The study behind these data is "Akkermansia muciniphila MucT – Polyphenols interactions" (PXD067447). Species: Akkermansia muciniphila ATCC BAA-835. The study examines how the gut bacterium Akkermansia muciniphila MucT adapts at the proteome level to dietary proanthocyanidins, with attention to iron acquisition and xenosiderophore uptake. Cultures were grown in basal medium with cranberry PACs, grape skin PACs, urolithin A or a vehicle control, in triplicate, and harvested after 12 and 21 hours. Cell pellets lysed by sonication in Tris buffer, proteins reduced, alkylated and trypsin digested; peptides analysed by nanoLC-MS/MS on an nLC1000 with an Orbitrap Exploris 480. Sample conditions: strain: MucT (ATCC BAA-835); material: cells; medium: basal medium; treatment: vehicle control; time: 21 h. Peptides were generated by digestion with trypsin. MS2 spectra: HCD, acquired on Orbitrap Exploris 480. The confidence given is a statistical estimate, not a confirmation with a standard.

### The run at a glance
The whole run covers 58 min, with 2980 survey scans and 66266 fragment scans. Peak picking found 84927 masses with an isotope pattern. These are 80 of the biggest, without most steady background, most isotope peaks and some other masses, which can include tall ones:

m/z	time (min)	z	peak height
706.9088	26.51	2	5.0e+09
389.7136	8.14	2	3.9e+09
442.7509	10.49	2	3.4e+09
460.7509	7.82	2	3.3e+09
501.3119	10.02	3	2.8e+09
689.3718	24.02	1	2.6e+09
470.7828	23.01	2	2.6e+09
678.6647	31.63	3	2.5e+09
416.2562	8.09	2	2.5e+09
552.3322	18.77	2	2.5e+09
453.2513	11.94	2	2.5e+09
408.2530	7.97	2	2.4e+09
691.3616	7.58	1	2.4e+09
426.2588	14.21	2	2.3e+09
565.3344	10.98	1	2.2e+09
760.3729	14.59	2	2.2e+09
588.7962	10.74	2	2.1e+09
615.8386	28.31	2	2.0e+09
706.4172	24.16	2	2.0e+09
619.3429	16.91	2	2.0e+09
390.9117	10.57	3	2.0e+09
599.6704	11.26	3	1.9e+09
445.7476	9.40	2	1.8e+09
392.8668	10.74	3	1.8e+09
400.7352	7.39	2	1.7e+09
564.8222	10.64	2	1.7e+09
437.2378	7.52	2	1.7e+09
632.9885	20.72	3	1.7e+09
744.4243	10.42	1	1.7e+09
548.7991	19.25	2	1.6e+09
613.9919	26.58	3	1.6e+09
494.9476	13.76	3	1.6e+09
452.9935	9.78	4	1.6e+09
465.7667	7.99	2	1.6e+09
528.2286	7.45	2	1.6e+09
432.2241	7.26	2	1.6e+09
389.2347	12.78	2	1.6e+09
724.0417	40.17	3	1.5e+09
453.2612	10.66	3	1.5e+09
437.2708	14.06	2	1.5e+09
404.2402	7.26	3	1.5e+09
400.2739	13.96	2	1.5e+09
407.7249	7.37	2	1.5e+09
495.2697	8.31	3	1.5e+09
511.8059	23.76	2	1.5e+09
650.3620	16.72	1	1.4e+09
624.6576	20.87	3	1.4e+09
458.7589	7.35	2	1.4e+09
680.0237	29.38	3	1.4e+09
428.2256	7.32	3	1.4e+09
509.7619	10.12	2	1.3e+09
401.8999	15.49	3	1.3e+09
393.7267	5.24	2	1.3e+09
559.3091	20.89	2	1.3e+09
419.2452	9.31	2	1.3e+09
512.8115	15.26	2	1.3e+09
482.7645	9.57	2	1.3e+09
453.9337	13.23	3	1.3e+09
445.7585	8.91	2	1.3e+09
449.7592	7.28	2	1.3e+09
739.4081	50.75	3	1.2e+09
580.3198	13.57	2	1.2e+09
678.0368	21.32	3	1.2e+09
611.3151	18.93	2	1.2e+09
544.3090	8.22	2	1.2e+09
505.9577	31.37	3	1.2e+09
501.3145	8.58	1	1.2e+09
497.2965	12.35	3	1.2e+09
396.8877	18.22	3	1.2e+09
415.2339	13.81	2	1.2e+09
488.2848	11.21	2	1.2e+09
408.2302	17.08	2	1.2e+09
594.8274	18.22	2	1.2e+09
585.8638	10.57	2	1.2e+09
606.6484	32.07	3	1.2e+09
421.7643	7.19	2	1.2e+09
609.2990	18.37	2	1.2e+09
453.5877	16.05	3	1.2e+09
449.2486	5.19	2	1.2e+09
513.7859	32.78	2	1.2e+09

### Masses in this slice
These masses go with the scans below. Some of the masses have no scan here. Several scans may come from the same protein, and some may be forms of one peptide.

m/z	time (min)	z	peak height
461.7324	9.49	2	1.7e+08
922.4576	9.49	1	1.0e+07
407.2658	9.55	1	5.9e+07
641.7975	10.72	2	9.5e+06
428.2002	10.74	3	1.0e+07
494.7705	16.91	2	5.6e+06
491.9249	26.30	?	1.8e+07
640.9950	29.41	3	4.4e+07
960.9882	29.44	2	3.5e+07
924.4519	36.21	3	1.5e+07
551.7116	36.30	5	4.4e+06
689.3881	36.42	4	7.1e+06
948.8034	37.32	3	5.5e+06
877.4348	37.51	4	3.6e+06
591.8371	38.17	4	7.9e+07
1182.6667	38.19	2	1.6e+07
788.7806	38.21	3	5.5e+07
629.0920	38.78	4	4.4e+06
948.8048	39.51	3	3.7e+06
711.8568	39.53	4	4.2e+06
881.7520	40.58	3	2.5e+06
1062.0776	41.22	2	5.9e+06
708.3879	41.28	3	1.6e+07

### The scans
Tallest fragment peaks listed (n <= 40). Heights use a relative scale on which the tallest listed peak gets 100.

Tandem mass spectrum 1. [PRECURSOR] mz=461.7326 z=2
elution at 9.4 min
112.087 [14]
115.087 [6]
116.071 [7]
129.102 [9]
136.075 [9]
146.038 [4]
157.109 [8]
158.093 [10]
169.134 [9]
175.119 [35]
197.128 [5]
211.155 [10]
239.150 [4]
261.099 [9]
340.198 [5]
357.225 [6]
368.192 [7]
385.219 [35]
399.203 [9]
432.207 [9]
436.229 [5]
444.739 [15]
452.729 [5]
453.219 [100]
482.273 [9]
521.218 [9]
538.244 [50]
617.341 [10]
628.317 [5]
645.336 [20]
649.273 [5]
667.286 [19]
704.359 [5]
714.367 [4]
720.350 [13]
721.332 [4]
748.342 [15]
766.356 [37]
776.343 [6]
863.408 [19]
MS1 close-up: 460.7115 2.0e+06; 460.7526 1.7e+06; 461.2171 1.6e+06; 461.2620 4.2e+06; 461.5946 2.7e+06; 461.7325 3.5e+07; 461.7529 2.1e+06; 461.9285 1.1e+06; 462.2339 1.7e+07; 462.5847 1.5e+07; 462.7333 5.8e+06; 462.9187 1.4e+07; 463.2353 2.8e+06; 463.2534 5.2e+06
Sequence: RVEPYCR, 99%
From: Cytidyltransferase-related domain protein (Amuc_1591, B2ULM4)
Peaks accounted for: Imm-R-NH3 = 112.087; Imm-Y = 136.075; y1-H2O+ = 157.109; y1-NH3+ = 158.093; y1+ = 175.119; b2-NH3+ = 239.150; y2-NH3+ = 261.099; a3+ = 357.225; b3-NH3+ = 368.192; b3+ = 385.219; parent-H2O++ = 452.729; parent-NH3++ = 453.219; b4+ = 482.273; y4-NH3+ = 521.218; y4+ = 538.244; a5+ = 617.341; b5+ = 645.336; y5-H2O+ = 649.273; y5+ = 667.286; a6+ = 720.350; b6+ = 748.342; y6+ = 766.356

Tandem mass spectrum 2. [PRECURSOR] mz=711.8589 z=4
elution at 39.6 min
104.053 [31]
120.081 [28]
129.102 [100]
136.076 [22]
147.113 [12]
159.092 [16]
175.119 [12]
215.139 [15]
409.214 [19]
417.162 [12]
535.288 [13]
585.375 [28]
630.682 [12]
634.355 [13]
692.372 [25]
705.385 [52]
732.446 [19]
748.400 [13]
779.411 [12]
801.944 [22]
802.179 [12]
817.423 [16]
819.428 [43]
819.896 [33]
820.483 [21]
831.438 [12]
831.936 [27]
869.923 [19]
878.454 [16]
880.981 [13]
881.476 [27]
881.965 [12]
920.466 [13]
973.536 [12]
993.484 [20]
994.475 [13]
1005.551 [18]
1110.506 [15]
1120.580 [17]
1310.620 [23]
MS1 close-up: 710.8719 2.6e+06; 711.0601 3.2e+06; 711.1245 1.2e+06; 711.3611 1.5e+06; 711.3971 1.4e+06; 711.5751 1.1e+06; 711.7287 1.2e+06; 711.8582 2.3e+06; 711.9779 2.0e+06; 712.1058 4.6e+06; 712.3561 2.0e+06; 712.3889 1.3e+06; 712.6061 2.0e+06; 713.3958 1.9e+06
Sequence: KGSYVVNC[Propionamide]AITPMVSLCEWPYEKR, 40%; alternatively none of these, 60%
From: Cytidyltransferase-related domain protein (Amuc_1591, B2ULM4), if the peptide is right
Peaks accounted for: Imm-M = 104.053; Imm-Y = 136.076; Imm-W = 159.092; y1+ = 175.119; b5+ = 535.288; b6+ = 634.355; y5+ = 692.372; b7+ = 748.400; y14++ = 869.923; y6+ = 878.454; b9+ = 993.484; y8+ = 1110.506; y10+ = 1310.620

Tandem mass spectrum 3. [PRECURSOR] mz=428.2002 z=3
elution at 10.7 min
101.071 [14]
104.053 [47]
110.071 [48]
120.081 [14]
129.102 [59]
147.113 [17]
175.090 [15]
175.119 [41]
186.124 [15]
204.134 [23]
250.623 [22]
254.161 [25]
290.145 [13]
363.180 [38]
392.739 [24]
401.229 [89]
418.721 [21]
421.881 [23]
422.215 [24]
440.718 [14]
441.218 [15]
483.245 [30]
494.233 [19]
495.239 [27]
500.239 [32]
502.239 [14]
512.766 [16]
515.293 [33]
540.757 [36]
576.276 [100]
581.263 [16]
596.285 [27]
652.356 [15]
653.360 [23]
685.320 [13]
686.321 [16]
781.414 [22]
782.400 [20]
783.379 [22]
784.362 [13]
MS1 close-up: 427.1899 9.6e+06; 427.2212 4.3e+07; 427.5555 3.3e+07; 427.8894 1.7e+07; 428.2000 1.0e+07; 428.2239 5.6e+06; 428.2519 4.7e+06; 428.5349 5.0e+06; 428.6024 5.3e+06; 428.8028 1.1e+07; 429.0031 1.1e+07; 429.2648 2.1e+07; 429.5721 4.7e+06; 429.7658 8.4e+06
Sequence: MADEQRDYVR, 99%
From: Cytidyltransferase-related domain protein (Amuc_1591, B2ULM4)
Peaks accounted for: Imm-Q = 101.071; Imm-M = 104.053; a2+ = 175.090; y1+ = 175.119; y6++ = 418.721; y7++ = 483.245; y8++ = 540.757; y9++ = 576.276
Looks chimeric with: RPFPPGQHGMR (3+), giving b2+ = 254.161; y3+ = 363.180; b3+ = 401.229; y4+ = 500.239; b6+ = 652.356; y6+ = 685.320

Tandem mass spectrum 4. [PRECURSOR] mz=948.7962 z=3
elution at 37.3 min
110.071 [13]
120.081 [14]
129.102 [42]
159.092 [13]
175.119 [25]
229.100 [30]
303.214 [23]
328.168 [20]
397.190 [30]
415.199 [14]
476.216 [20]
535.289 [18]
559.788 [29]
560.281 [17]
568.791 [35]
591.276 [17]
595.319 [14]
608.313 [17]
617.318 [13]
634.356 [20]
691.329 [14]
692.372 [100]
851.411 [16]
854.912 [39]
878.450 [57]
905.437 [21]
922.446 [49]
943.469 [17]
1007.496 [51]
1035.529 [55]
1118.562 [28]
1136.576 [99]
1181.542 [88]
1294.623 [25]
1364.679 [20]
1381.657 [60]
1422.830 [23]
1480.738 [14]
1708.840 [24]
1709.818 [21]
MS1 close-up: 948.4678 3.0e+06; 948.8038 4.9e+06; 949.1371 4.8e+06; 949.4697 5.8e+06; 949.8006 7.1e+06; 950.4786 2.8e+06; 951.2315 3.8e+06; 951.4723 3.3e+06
Sequence: KGSYVVNCAITPMVSLC[Propionamide]EWPYEKR, 90%
From: Cytidyltransferase-related domain protein (Amuc_1591, B2ULM4)
Peaks accounted for: Imm-W = 159.092; y1+ = 175.119; internal PM = 229.100; y2+ = 303.214; internal PMV = 328.168; internal PMVS = 415.199; b5+ = 535.289; b11-H2O++ = 559.788; b11-NH3++ = 560.281; b11++ = 568.791; y8++ = 591.276; y4+ = 595.319; b12-H2O++ = 608.313; b12++ = 617.318; b6+ = 634.356; y10++ = 691.329; y5+ = 692.372; b8+ = 851.411; y13++ = 854.912; y6+ = 878.450; y14++ = 905.437; b9+ = 922.446; y7+ = 1007.496; b10+ = 1035.529; b11-H2O+ = 1118.562; b11+ = 1136.576; y8+ = 1181.542; y9+ = 1294.623; b13+ = 1364.679; y10+ = 1381.657; y11+ = 1480.738

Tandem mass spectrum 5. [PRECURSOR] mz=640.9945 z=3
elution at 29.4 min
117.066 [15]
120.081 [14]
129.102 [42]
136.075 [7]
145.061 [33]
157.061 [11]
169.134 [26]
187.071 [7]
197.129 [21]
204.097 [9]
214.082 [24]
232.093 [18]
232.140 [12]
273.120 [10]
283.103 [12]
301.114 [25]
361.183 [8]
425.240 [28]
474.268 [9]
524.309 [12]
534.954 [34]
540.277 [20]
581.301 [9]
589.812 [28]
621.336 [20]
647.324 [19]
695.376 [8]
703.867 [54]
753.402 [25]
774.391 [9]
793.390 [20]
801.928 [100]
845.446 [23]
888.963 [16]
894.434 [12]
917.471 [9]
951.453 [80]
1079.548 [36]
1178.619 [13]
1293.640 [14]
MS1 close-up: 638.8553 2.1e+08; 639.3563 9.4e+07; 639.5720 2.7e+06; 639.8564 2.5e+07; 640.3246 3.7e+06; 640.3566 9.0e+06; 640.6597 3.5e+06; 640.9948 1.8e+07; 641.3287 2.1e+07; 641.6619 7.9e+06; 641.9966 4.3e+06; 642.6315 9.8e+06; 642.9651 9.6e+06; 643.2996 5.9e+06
Sequence: SGSSPVLDVKGTGDFLEGR, 99%
From: Cytidyltransferase-related domain protein (Amuc_1591, B2ULM4)
Peaks accounted for: a2+ = 117.066; Imm-F = 120.081; b2+ = 145.061; internal PV-CO = 169.134; internal EG = 187.071; internal PV = 197.129; a3+ = 204.097; b3-H2O+ = 214.082; b3+ = 232.093; y2+ = 232.140; b4-H2O+ = 301.114; y3+ = 361.183; internal PVLD = 425.240; y4+ = 474.268; internal PVLDV = 524.309; y10++ = 540.277; y11-NH3++ = 581.301; y11++ = 589.812; y5+ = 621.336; y12++ = 647.324; y13++ = 703.867; y14++ = 753.402; y7+ = 793.390; y15++ = 801.928; y16++ = 845.446; y17++ = 888.963; y8+ = 894.434; y18++ = 917.471; y9+ = 951.453; y10+ = 1079.548; y11+ = 1178.619; y12+ = 1293.640

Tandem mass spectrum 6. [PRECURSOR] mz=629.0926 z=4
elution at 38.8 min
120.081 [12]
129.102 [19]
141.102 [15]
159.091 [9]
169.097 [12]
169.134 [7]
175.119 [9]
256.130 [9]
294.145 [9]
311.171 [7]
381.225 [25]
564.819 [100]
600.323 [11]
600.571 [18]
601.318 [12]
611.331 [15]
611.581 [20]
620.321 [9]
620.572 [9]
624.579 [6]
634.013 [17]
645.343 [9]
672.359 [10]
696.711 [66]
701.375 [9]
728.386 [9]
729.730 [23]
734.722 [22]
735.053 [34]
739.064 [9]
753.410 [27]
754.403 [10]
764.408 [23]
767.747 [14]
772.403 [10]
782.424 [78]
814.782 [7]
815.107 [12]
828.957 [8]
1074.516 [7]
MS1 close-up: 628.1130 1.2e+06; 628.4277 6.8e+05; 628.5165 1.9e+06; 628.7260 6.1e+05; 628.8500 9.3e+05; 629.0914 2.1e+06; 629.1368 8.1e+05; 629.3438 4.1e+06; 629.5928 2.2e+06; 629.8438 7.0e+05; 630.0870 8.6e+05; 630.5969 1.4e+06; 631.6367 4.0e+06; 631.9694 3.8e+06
Sequence: APSAVPLRVDFAGGWLDVPRYAR, 90%
From: Cytidyltransferase-related domain protein (Amuc_1591, B2ULM4)
Peaks accounted for: Imm-F = 120.081; a2+ = 141.102; Imm-W = 159.091; b2+ = 169.097; y1+ = 175.119; b3+ = 256.130; y6++ = 381.225; y22++++ = 611.331; y22++++ isotope = 611.581; y11++ = 645.343; y18+++ = 696.711; y19+++ = 729.730; y20+++ = 753.410; y13++ = 754.403; y21+++ = 782.424; y22+++ = 814.782

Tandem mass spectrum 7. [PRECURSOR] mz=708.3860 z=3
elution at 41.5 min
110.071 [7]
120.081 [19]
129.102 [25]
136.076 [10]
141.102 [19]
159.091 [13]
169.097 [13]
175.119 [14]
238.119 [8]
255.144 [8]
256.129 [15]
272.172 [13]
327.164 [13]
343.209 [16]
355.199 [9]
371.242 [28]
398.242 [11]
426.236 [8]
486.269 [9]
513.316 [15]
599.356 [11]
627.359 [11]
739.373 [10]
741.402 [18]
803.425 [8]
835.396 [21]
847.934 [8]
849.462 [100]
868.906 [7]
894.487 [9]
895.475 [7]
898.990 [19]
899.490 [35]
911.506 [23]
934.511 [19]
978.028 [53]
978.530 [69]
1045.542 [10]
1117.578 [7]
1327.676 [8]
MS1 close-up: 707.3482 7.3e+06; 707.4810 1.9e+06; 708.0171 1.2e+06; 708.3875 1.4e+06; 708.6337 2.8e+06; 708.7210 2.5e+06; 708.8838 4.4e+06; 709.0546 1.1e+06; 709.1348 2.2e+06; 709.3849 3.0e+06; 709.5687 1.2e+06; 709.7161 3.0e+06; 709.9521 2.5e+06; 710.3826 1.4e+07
Relative to scan 6, this peptide measures about 390.21 Da lighter. The peaks in common include scan 6's b2+, b3+ and y1+.
Sequence: APSAVPLRVDFAGGWLDVPR, 99%
From: Cytidyltransferase-related domain protein (Amuc_1591, B2ULM4)
Peaks accounted for: Imm-F = 120.081; a2+ = 141.102; Imm-W = 159.091; b2+ = 169.097; y1+ = 175.119; b3-H2O+ = 238.119; y2-NH3+ = 255.144; b3+ = 256.129; y2+ = 272.172; b4+ = 327.164; internal PSAV = 355.199; y3+ = 371.242; a5+ = 398.242; b5+ = 426.236; y4+ = 486.269; y5+ = 599.356; y15++ = 849.462; y16++ = 898.990; y16++ isotope = 899.490; y17++ = 934.511; y18++ = 978.028; y18++ isotope = 978.530; y10+ = 1117.578

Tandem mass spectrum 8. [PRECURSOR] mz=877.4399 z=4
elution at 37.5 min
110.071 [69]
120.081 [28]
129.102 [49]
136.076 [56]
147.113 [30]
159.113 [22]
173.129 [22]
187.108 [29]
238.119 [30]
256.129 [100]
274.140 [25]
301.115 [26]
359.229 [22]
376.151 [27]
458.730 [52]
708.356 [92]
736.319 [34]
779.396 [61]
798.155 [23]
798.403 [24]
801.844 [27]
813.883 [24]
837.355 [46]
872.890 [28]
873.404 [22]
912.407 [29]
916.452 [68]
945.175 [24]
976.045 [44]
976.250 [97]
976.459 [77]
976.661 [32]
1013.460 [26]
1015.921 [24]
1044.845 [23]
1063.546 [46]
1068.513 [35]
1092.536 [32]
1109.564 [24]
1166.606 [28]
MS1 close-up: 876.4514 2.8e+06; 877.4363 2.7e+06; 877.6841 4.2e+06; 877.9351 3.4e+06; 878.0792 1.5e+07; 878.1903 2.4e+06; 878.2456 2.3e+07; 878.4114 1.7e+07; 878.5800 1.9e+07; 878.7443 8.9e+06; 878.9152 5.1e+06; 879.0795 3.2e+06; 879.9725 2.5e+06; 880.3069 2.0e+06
Sequence: SGSSPVLDVKGTGDFLEGRMAILYTGEEHDTPK, 60%; alternatively none of these, 40%
From: Cytidyltransferase-related domain protein (Amuc_1591, B2ULM4), if the peptide is right
Peaks accounted for: Imm-H = 110.071; Imm-F = 120.081; y1-H2O+ = 129.102; Imm-Y = 136.076; y1+ = 147.113; b4-H2O+ = 301.115; y8+ = 912.407; y9+ = 1013.460; y29+++ = 1063.546; y30+++ = 1092.536; b22++ = 1109.564

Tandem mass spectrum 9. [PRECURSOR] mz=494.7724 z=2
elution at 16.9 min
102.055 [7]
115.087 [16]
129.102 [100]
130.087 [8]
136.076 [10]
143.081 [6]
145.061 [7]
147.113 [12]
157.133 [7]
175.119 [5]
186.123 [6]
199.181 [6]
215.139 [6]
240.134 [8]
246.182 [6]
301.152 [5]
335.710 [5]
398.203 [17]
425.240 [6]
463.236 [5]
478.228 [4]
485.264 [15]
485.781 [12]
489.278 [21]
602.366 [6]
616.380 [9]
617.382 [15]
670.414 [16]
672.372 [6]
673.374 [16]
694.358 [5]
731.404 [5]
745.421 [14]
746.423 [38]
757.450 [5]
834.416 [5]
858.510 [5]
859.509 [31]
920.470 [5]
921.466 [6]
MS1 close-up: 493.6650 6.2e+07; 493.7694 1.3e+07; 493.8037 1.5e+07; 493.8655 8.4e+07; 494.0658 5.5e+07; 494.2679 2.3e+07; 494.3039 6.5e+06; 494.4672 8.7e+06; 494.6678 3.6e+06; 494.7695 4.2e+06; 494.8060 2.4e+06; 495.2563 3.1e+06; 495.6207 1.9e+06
Relative to scan 5, this peptide measures about 932.43 Da lighter. Recurring here: scan 5's b2+. Shifted by that mass, divided by the ion's charge: scan 5's y10+ to 147.113 (y1+ here), y11+ to 246.182 (y2+ here), y15++ to 335.710 (y6++ here).
Sequence: SGSSPVLDVK, 90%
From: Cytidyltransferase-related domain protein (Amuc_1591, B2ULM4)
Peaks accounted for: y1-H2O+ = 129.102; y1-NH3+ = 130.087; b2+ = 145.061; y1+ = 147.113; y2+ = 246.182; y6++ = 335.710; y6+ = 670.414; y7+ = 757.450
Looks chimeric with: AGYKNICEIGKER (3+), giving y1+ = 175.119; y4+ = 489.278; y5+ = 602.366; y6+ = 731.404; y7+ = 834.416

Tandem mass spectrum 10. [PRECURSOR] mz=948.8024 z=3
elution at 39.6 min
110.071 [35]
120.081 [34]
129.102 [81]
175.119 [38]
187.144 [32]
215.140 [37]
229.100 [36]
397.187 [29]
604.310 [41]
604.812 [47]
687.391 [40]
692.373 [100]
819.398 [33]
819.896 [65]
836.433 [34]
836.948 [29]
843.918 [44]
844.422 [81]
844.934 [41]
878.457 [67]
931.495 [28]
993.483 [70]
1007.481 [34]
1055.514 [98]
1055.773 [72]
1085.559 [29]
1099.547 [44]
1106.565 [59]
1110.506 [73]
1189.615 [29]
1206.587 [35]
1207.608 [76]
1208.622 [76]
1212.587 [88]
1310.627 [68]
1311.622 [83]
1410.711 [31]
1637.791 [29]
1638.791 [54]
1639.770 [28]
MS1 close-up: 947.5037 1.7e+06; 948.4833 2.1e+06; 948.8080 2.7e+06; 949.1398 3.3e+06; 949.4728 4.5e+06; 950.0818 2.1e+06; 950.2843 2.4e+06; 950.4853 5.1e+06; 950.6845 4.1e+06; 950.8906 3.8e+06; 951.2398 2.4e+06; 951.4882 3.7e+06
Sequence: KGSYVVNC[Propionamide]AITPMVSLCEWPYEKR, 35%; alternatively none of these, 65%
From: Cytidyltransferase-related domain protein (Amuc_1591, B2ULM4), if the peptide is right
Peaks accounted for: y1+ = 175.119; b11++ = 604.310; b11++ isotope = 604.812; y5+ = 692.373; y13++ = 819.398; y13++ isotope = 819.896; y6+ = 878.457; b9+ = 993.483; y7+ = 1007.481; b10+ = 1106.565; y8+ = 1110.506; b11-H2O+ = 1189.615; b11+ = 1207.608; b11+ isotope = 1208.622; y10+ = 1310.627; y10+ isotope = 1311.622; y13+ = 1637.791; y13+ isotope = 1638.791

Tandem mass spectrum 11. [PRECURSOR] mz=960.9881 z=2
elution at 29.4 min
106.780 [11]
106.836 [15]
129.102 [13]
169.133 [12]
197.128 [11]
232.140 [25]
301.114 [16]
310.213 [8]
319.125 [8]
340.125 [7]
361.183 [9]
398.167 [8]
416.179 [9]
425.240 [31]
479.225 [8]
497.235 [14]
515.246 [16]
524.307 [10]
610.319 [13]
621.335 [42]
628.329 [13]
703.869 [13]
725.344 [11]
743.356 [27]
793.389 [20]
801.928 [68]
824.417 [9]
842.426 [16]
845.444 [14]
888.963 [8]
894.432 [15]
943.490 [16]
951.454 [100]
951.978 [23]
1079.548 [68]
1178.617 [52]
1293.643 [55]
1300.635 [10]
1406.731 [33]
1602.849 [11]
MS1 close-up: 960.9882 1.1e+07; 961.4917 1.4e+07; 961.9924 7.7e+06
Same neutral mass as scan 5, at another charge and at about the same time. Shared peaks include scan 5's y9+, y10+, y11+, y12+, y13++, y15++, y16++ and y17++.
Sequence: SGSSPVLDVKGTGDFLEGR, 99%
From: Cytidyltransferase-related domain protein (Amuc_1591, B2ULM4)
Peaks accounted for: internal PV-CO = 169.133; internal PV = 197.128; y2+ = 232.140; b4-H2O+ = 301.114; internal PVL = 310.213; b4+ = 319.125; y3+ = 361.183; b5-H2O+ = 398.167; b5+ = 416.179; internal PVLD = 425.240; b6-H2O+ = 497.235; b6+ = 515.246; internal PVLDV = 524.307; b7-H2O+ = 610.319; y5+ = 621.335; b7+ = 628.329; y13++ = 703.869; b8-H2O+ = 725.344; b8+ = 743.356; y7+ = 793.389; y15++ = 801.928; b9-H2O+ = 824.417; b9+ = 842.426; y16++ = 845.444; y17++ = 888.963; y8+ = 894.432; y9+ = 951.454; parent-H2O++ = 951.978; y10+ = 1079.548; y11+ = 1178.617; y12+ = 1293.643; b14+ = 1300.635; y13+ = 1406.731; y15+ = 1602.849

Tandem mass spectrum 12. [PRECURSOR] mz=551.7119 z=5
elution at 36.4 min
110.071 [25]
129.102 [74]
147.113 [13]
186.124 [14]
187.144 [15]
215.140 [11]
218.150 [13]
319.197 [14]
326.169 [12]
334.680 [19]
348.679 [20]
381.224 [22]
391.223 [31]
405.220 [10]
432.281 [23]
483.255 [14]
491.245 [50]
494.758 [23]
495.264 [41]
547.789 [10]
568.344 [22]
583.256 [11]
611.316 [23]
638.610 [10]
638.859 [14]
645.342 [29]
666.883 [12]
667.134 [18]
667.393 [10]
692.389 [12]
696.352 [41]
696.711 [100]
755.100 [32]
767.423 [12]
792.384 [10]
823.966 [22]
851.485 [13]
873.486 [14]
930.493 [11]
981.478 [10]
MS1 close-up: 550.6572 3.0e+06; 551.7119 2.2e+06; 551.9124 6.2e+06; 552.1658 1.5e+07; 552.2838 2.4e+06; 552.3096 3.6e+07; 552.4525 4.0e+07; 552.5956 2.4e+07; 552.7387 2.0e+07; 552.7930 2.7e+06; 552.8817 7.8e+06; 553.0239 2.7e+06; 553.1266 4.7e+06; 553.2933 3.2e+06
Relative to scan 6, this peptide measures about 241.18 Da heavier. Shared peaks include that scan's y6++, y11++ and y18+++.
Sequence: IKAPSAVPLRVDFAGGWLDVPRYAR, 60%; alternatively none of these, 40%
From: Cytidyltransferase-related domain protein (Amuc_1591, B2ULM4), if the peptide is right
Peaks accounted for: y6++ = 381.224; b6+ = 568.344; y11++ = 645.342; y18+++ = 696.711; y16-H2O++ = 930.493

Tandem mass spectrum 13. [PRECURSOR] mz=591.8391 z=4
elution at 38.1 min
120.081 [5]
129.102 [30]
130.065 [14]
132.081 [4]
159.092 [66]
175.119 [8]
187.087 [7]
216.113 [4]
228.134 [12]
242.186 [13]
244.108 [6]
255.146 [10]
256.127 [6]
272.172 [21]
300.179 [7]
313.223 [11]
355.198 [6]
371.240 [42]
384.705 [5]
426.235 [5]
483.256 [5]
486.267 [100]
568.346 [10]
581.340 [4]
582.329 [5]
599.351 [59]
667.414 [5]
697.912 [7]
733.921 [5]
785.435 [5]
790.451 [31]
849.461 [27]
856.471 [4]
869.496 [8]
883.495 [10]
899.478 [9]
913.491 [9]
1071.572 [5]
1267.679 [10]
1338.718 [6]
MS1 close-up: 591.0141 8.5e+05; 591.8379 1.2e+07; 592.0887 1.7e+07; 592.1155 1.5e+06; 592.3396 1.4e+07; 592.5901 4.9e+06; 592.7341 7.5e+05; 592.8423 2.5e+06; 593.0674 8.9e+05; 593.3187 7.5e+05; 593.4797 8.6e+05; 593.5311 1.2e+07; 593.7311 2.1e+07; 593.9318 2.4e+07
Relative to scan 7, this peptide measures about 241.19 Da heavier. Recurring here: that scan's y1+, y2+, y3+, y4+, y5+ and y15++. Moved by the same mass: scan 7's b4+ to 568.346 (b6+ here), b5+ to 667.414 (b7+ here).
Sequence: IKAPSAVPLRVDFAGGWLDVPR, 98%
From: Cytidyltransferase-related domain protein (Amuc_1591, B2ULM4)
Peaks accounted for: Imm-F = 120.081; Imm-W = 159.092; y1+ = 175.119; internal GW-CO = 216.113; b2+ = 242.186; internal GW = 244.108; y2-NH3+ = 255.146; internal APS = 256.127; y2+ = 272.172; y5++ = 300.179; b3+ = 313.223; internal PSAV = 355.198; y3+ = 371.240; y6-NH3++ = 384.705; y4+ = 486.267; b6+ = 568.346; y5-H2O+ = 581.340; y5-NH3+ = 582.329; y5+ = 599.351; b7+ = 667.414; b13++ = 697.912; y6+ = 785.435; b16++ = 790.451; y15++ = 849.461; b17++ = 883.495; y8+ = 899.478

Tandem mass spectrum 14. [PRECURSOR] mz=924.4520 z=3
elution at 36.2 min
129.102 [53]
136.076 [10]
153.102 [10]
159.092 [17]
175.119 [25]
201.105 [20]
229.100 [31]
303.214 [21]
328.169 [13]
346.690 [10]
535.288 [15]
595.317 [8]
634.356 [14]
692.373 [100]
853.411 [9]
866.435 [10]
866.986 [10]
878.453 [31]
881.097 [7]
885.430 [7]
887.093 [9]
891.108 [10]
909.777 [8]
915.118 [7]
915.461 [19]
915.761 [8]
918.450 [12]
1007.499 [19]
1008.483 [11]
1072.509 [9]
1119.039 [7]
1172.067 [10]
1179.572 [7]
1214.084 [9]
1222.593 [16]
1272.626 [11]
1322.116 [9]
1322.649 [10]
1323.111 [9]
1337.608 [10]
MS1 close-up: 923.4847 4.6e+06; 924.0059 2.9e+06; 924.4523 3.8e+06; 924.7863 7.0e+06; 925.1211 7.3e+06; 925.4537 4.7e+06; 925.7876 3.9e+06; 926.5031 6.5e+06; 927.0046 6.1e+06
Sequence: KGSYVVNCAIT[Dehydrated]PM[Oxidation]VSLCEWPYEKR, 20%; alternatively KGSYVVNCAITPM[Oxidation]VS[Dehydrated]LCEWPYEKR, 15%; alternatively none of these, 65%
Localization is not certain.
From: Cytidyltransferase-related domain protein (Amuc_1591, B2ULM4), if the peptide is right
Fragments explained for the first candidate: Imm-Y = 136.076; Imm-W = 159.092; y1+ = 175.119; y2+ = 303.214; y5++ = 346.690; b5+ = 535.288; y4+ = 595.317; b6+ = 634.356; y5+ = 692.373; y6+ = 878.453; parent-H2O+++ = 918.450; y7+ = 1007.499; y19++ = 1119.039; y23++ = 1322.116

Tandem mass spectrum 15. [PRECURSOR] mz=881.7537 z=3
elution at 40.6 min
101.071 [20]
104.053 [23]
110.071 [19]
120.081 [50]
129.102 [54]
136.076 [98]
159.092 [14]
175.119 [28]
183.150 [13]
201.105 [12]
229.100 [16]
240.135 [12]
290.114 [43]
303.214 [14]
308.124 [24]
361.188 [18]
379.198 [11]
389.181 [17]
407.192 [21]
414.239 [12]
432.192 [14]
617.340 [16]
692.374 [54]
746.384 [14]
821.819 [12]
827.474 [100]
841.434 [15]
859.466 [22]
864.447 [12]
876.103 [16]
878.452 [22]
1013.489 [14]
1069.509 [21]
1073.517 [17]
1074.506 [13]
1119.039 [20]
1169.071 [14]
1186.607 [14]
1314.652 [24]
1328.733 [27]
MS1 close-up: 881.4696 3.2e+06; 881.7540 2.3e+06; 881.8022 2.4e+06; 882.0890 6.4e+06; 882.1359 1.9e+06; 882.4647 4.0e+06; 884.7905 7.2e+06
Sequence: GSYVVNCAIT[Dehydrated]PM[Oxidation]VSLCEWPYEKR, 20%; alternatively GSYVVNCAITPM[Oxidation]VS[Dehydrated]LCEWPYEKR, 10%; alternatively GSYVVNCAITPM[Oxidation]VSLCE[Dehydrated]WPYEKR, 10%; alternatively none of these, 60%
Localization is not certain.
From: Cytidyltransferase-related domain protein (Amuc_1591, B2ULM4), if the peptide is right
Fragments explained for the first candidate: Imm-M = 104.053; Imm-Y = 136.076; Imm-W = 159.092; y1+ = 175.119; b3-H2O+ = 290.114; y2+ = 303.214; b3+ = 308.124; a4+ = 379.198; b4-H2O+ = 389.181; b4+ = 407.192; y5+ = 692.374; y6+ = 878.452; y18++ = 1069.509; y19++ = 1119.039

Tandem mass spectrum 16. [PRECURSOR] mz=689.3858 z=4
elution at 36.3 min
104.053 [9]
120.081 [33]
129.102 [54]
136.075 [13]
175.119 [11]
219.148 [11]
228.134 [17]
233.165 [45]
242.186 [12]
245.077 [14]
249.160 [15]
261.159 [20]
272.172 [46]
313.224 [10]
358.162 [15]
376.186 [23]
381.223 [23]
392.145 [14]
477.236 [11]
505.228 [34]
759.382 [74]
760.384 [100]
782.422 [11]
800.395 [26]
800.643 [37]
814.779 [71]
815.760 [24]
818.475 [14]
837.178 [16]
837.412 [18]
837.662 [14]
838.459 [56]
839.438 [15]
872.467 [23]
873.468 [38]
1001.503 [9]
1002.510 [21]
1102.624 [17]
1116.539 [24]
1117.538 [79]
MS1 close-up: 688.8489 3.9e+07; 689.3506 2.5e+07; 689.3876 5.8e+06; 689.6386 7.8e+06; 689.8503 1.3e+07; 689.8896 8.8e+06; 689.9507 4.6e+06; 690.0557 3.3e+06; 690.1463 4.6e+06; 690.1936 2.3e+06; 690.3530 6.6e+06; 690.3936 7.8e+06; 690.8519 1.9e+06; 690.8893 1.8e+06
Relative to scan 6, this peptide measures about 241.17 Da heavier. Recurring here: scan 6's y1+, y6++, y21+++ and y22+++.
Sequence: IKAPSAVPLRVDFAGGWLDVPRYAR, 90%
From: Cytidyltransferase-related domain protein (Amuc_1591, B2ULM4)
Peaks accounted for: Imm-F = 120.081; Imm-Y = 136.075; y1+ = 175.119; b2+ = 242.186; b5++ = 249.160; b3+ = 313.224; y6++ = 381.223; y21+++ = 782.422; y22+++ = 814.779; y23+++ = 838.459
Looks chimeric with: LFDEIAPLCAER (2+), giving b2+ = 261.159; b3+ = 376.186; b4+ = 505.228; y7+ = 759.382; y8+ = 872.467; y9+ = 1001.503; y10+ = 1116.539

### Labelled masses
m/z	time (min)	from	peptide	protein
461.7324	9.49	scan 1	RVEPYCR	Cytidyltransferase-related domain protein (B2ULM4)
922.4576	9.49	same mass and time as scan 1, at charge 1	RVEPYCR	Cytidyltransferase-related domain protein (B2ULM4)
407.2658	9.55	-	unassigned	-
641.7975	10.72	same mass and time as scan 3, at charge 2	MADEQRDYVR	Cytidyltransferase-related domain protein (B2ULM4)
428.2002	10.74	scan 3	MADEQRDYVR	Cytidyltransferase-related domain protein (B2ULM4)
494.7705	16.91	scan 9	SGSSPVLDVK	Cytidyltransferase-related domain protein (B2ULM4)
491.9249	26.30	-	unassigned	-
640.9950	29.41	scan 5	SGSSPVLDVKGTGDFLEGR	Cytidyltransferase-related domain protein (B2ULM4)
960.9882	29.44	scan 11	SGSSPVLDVKGTGDFLEGR	Cytidyltransferase-related domain protein (B2ULM4)
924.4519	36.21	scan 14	KGSYVVNCAIT[Dehydrated]PM[Oxidation]VSLCEWPYEKR (only a guess)	Cytidyltransferase-related domain protein (B2ULM4), if the peptide is right
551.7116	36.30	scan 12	IKAPSAVPLRVDFAGGWLDVPRYAR (uncertain)	Cytidyltransferase-related domain protein (B2ULM4), if the peptide is right
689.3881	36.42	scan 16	IKAPSAVPLRVDFAGGWLDVPRYAR	Cytidyltransferase-related domain protein (B2ULM4)
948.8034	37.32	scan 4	KGSYVVNCAITPMVSLC[Propionamide]EWPYEKR	Cytidyltransferase-related domain protein (B2ULM4)
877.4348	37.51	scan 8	SGSSPVLDVKGTGDFLEGRMAILYTGEEHDTPK (uncertain)	Cytidyltransferase-related domain protein (B2ULM4), if the peptide is right
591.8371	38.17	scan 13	IKAPSAVPLRVDFAGGWLDVPR	Cytidyltransferase-related domain protein (B2ULM4)
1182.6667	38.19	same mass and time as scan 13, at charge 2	IKAPSAVPLRVDFAGGWLDVPR	Cytidyltransferase-related domain protein (B2ULM4)
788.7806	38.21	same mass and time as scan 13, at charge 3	IKAPSAVPLRVDFAGGWLDVPR	Cytidyltransferase-related domain protein (B2ULM4)
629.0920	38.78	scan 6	APSAVPLRVDFAGGWLDVPRYAR	Cytidyltransferase-related domain protein (B2ULM4)
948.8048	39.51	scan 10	KGSYVVNC[Propionamide]AITPMVSLCEWPYEKR (only a guess)	Cytidyltransferase-related domain protein (B2ULM4), if the peptide is right
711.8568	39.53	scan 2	KGSYVVNC[Propionamide]AITPMVSLCEWPYEKR (only a guess)	Cytidyltransferase-related domain protein (B2ULM4), if the peptide is right
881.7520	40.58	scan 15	GSYVVNCAIT[Dehydrated]PM[Oxidation]VSLCEWPYEKR (only a guess)	Cytidyltransferase-related domain protein (B2ULM4), if the peptide is right
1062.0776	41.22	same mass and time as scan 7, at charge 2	APSAVPLRVDFAGGWLDVPR	Cytidyltransferase-related domain protein (B2ULM4)
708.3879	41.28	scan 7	APSAVPLRVDFAGGWLDVPR	Cytidyltransferase-related domain protein (B2ULM4)

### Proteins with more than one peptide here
- Scans 1, 3, 4, 5, 6, 7, 9, 11, 13 and 16: 9 peptides of Cytidyltransferase-related domain protein (Amuc_1591, B2ULM4). These scans cover residues 138-186, 230-248, 263-272 and 353-359 of its 363 residues. Scans 2, 8, 10, 12, 14 and 15 may belong here too.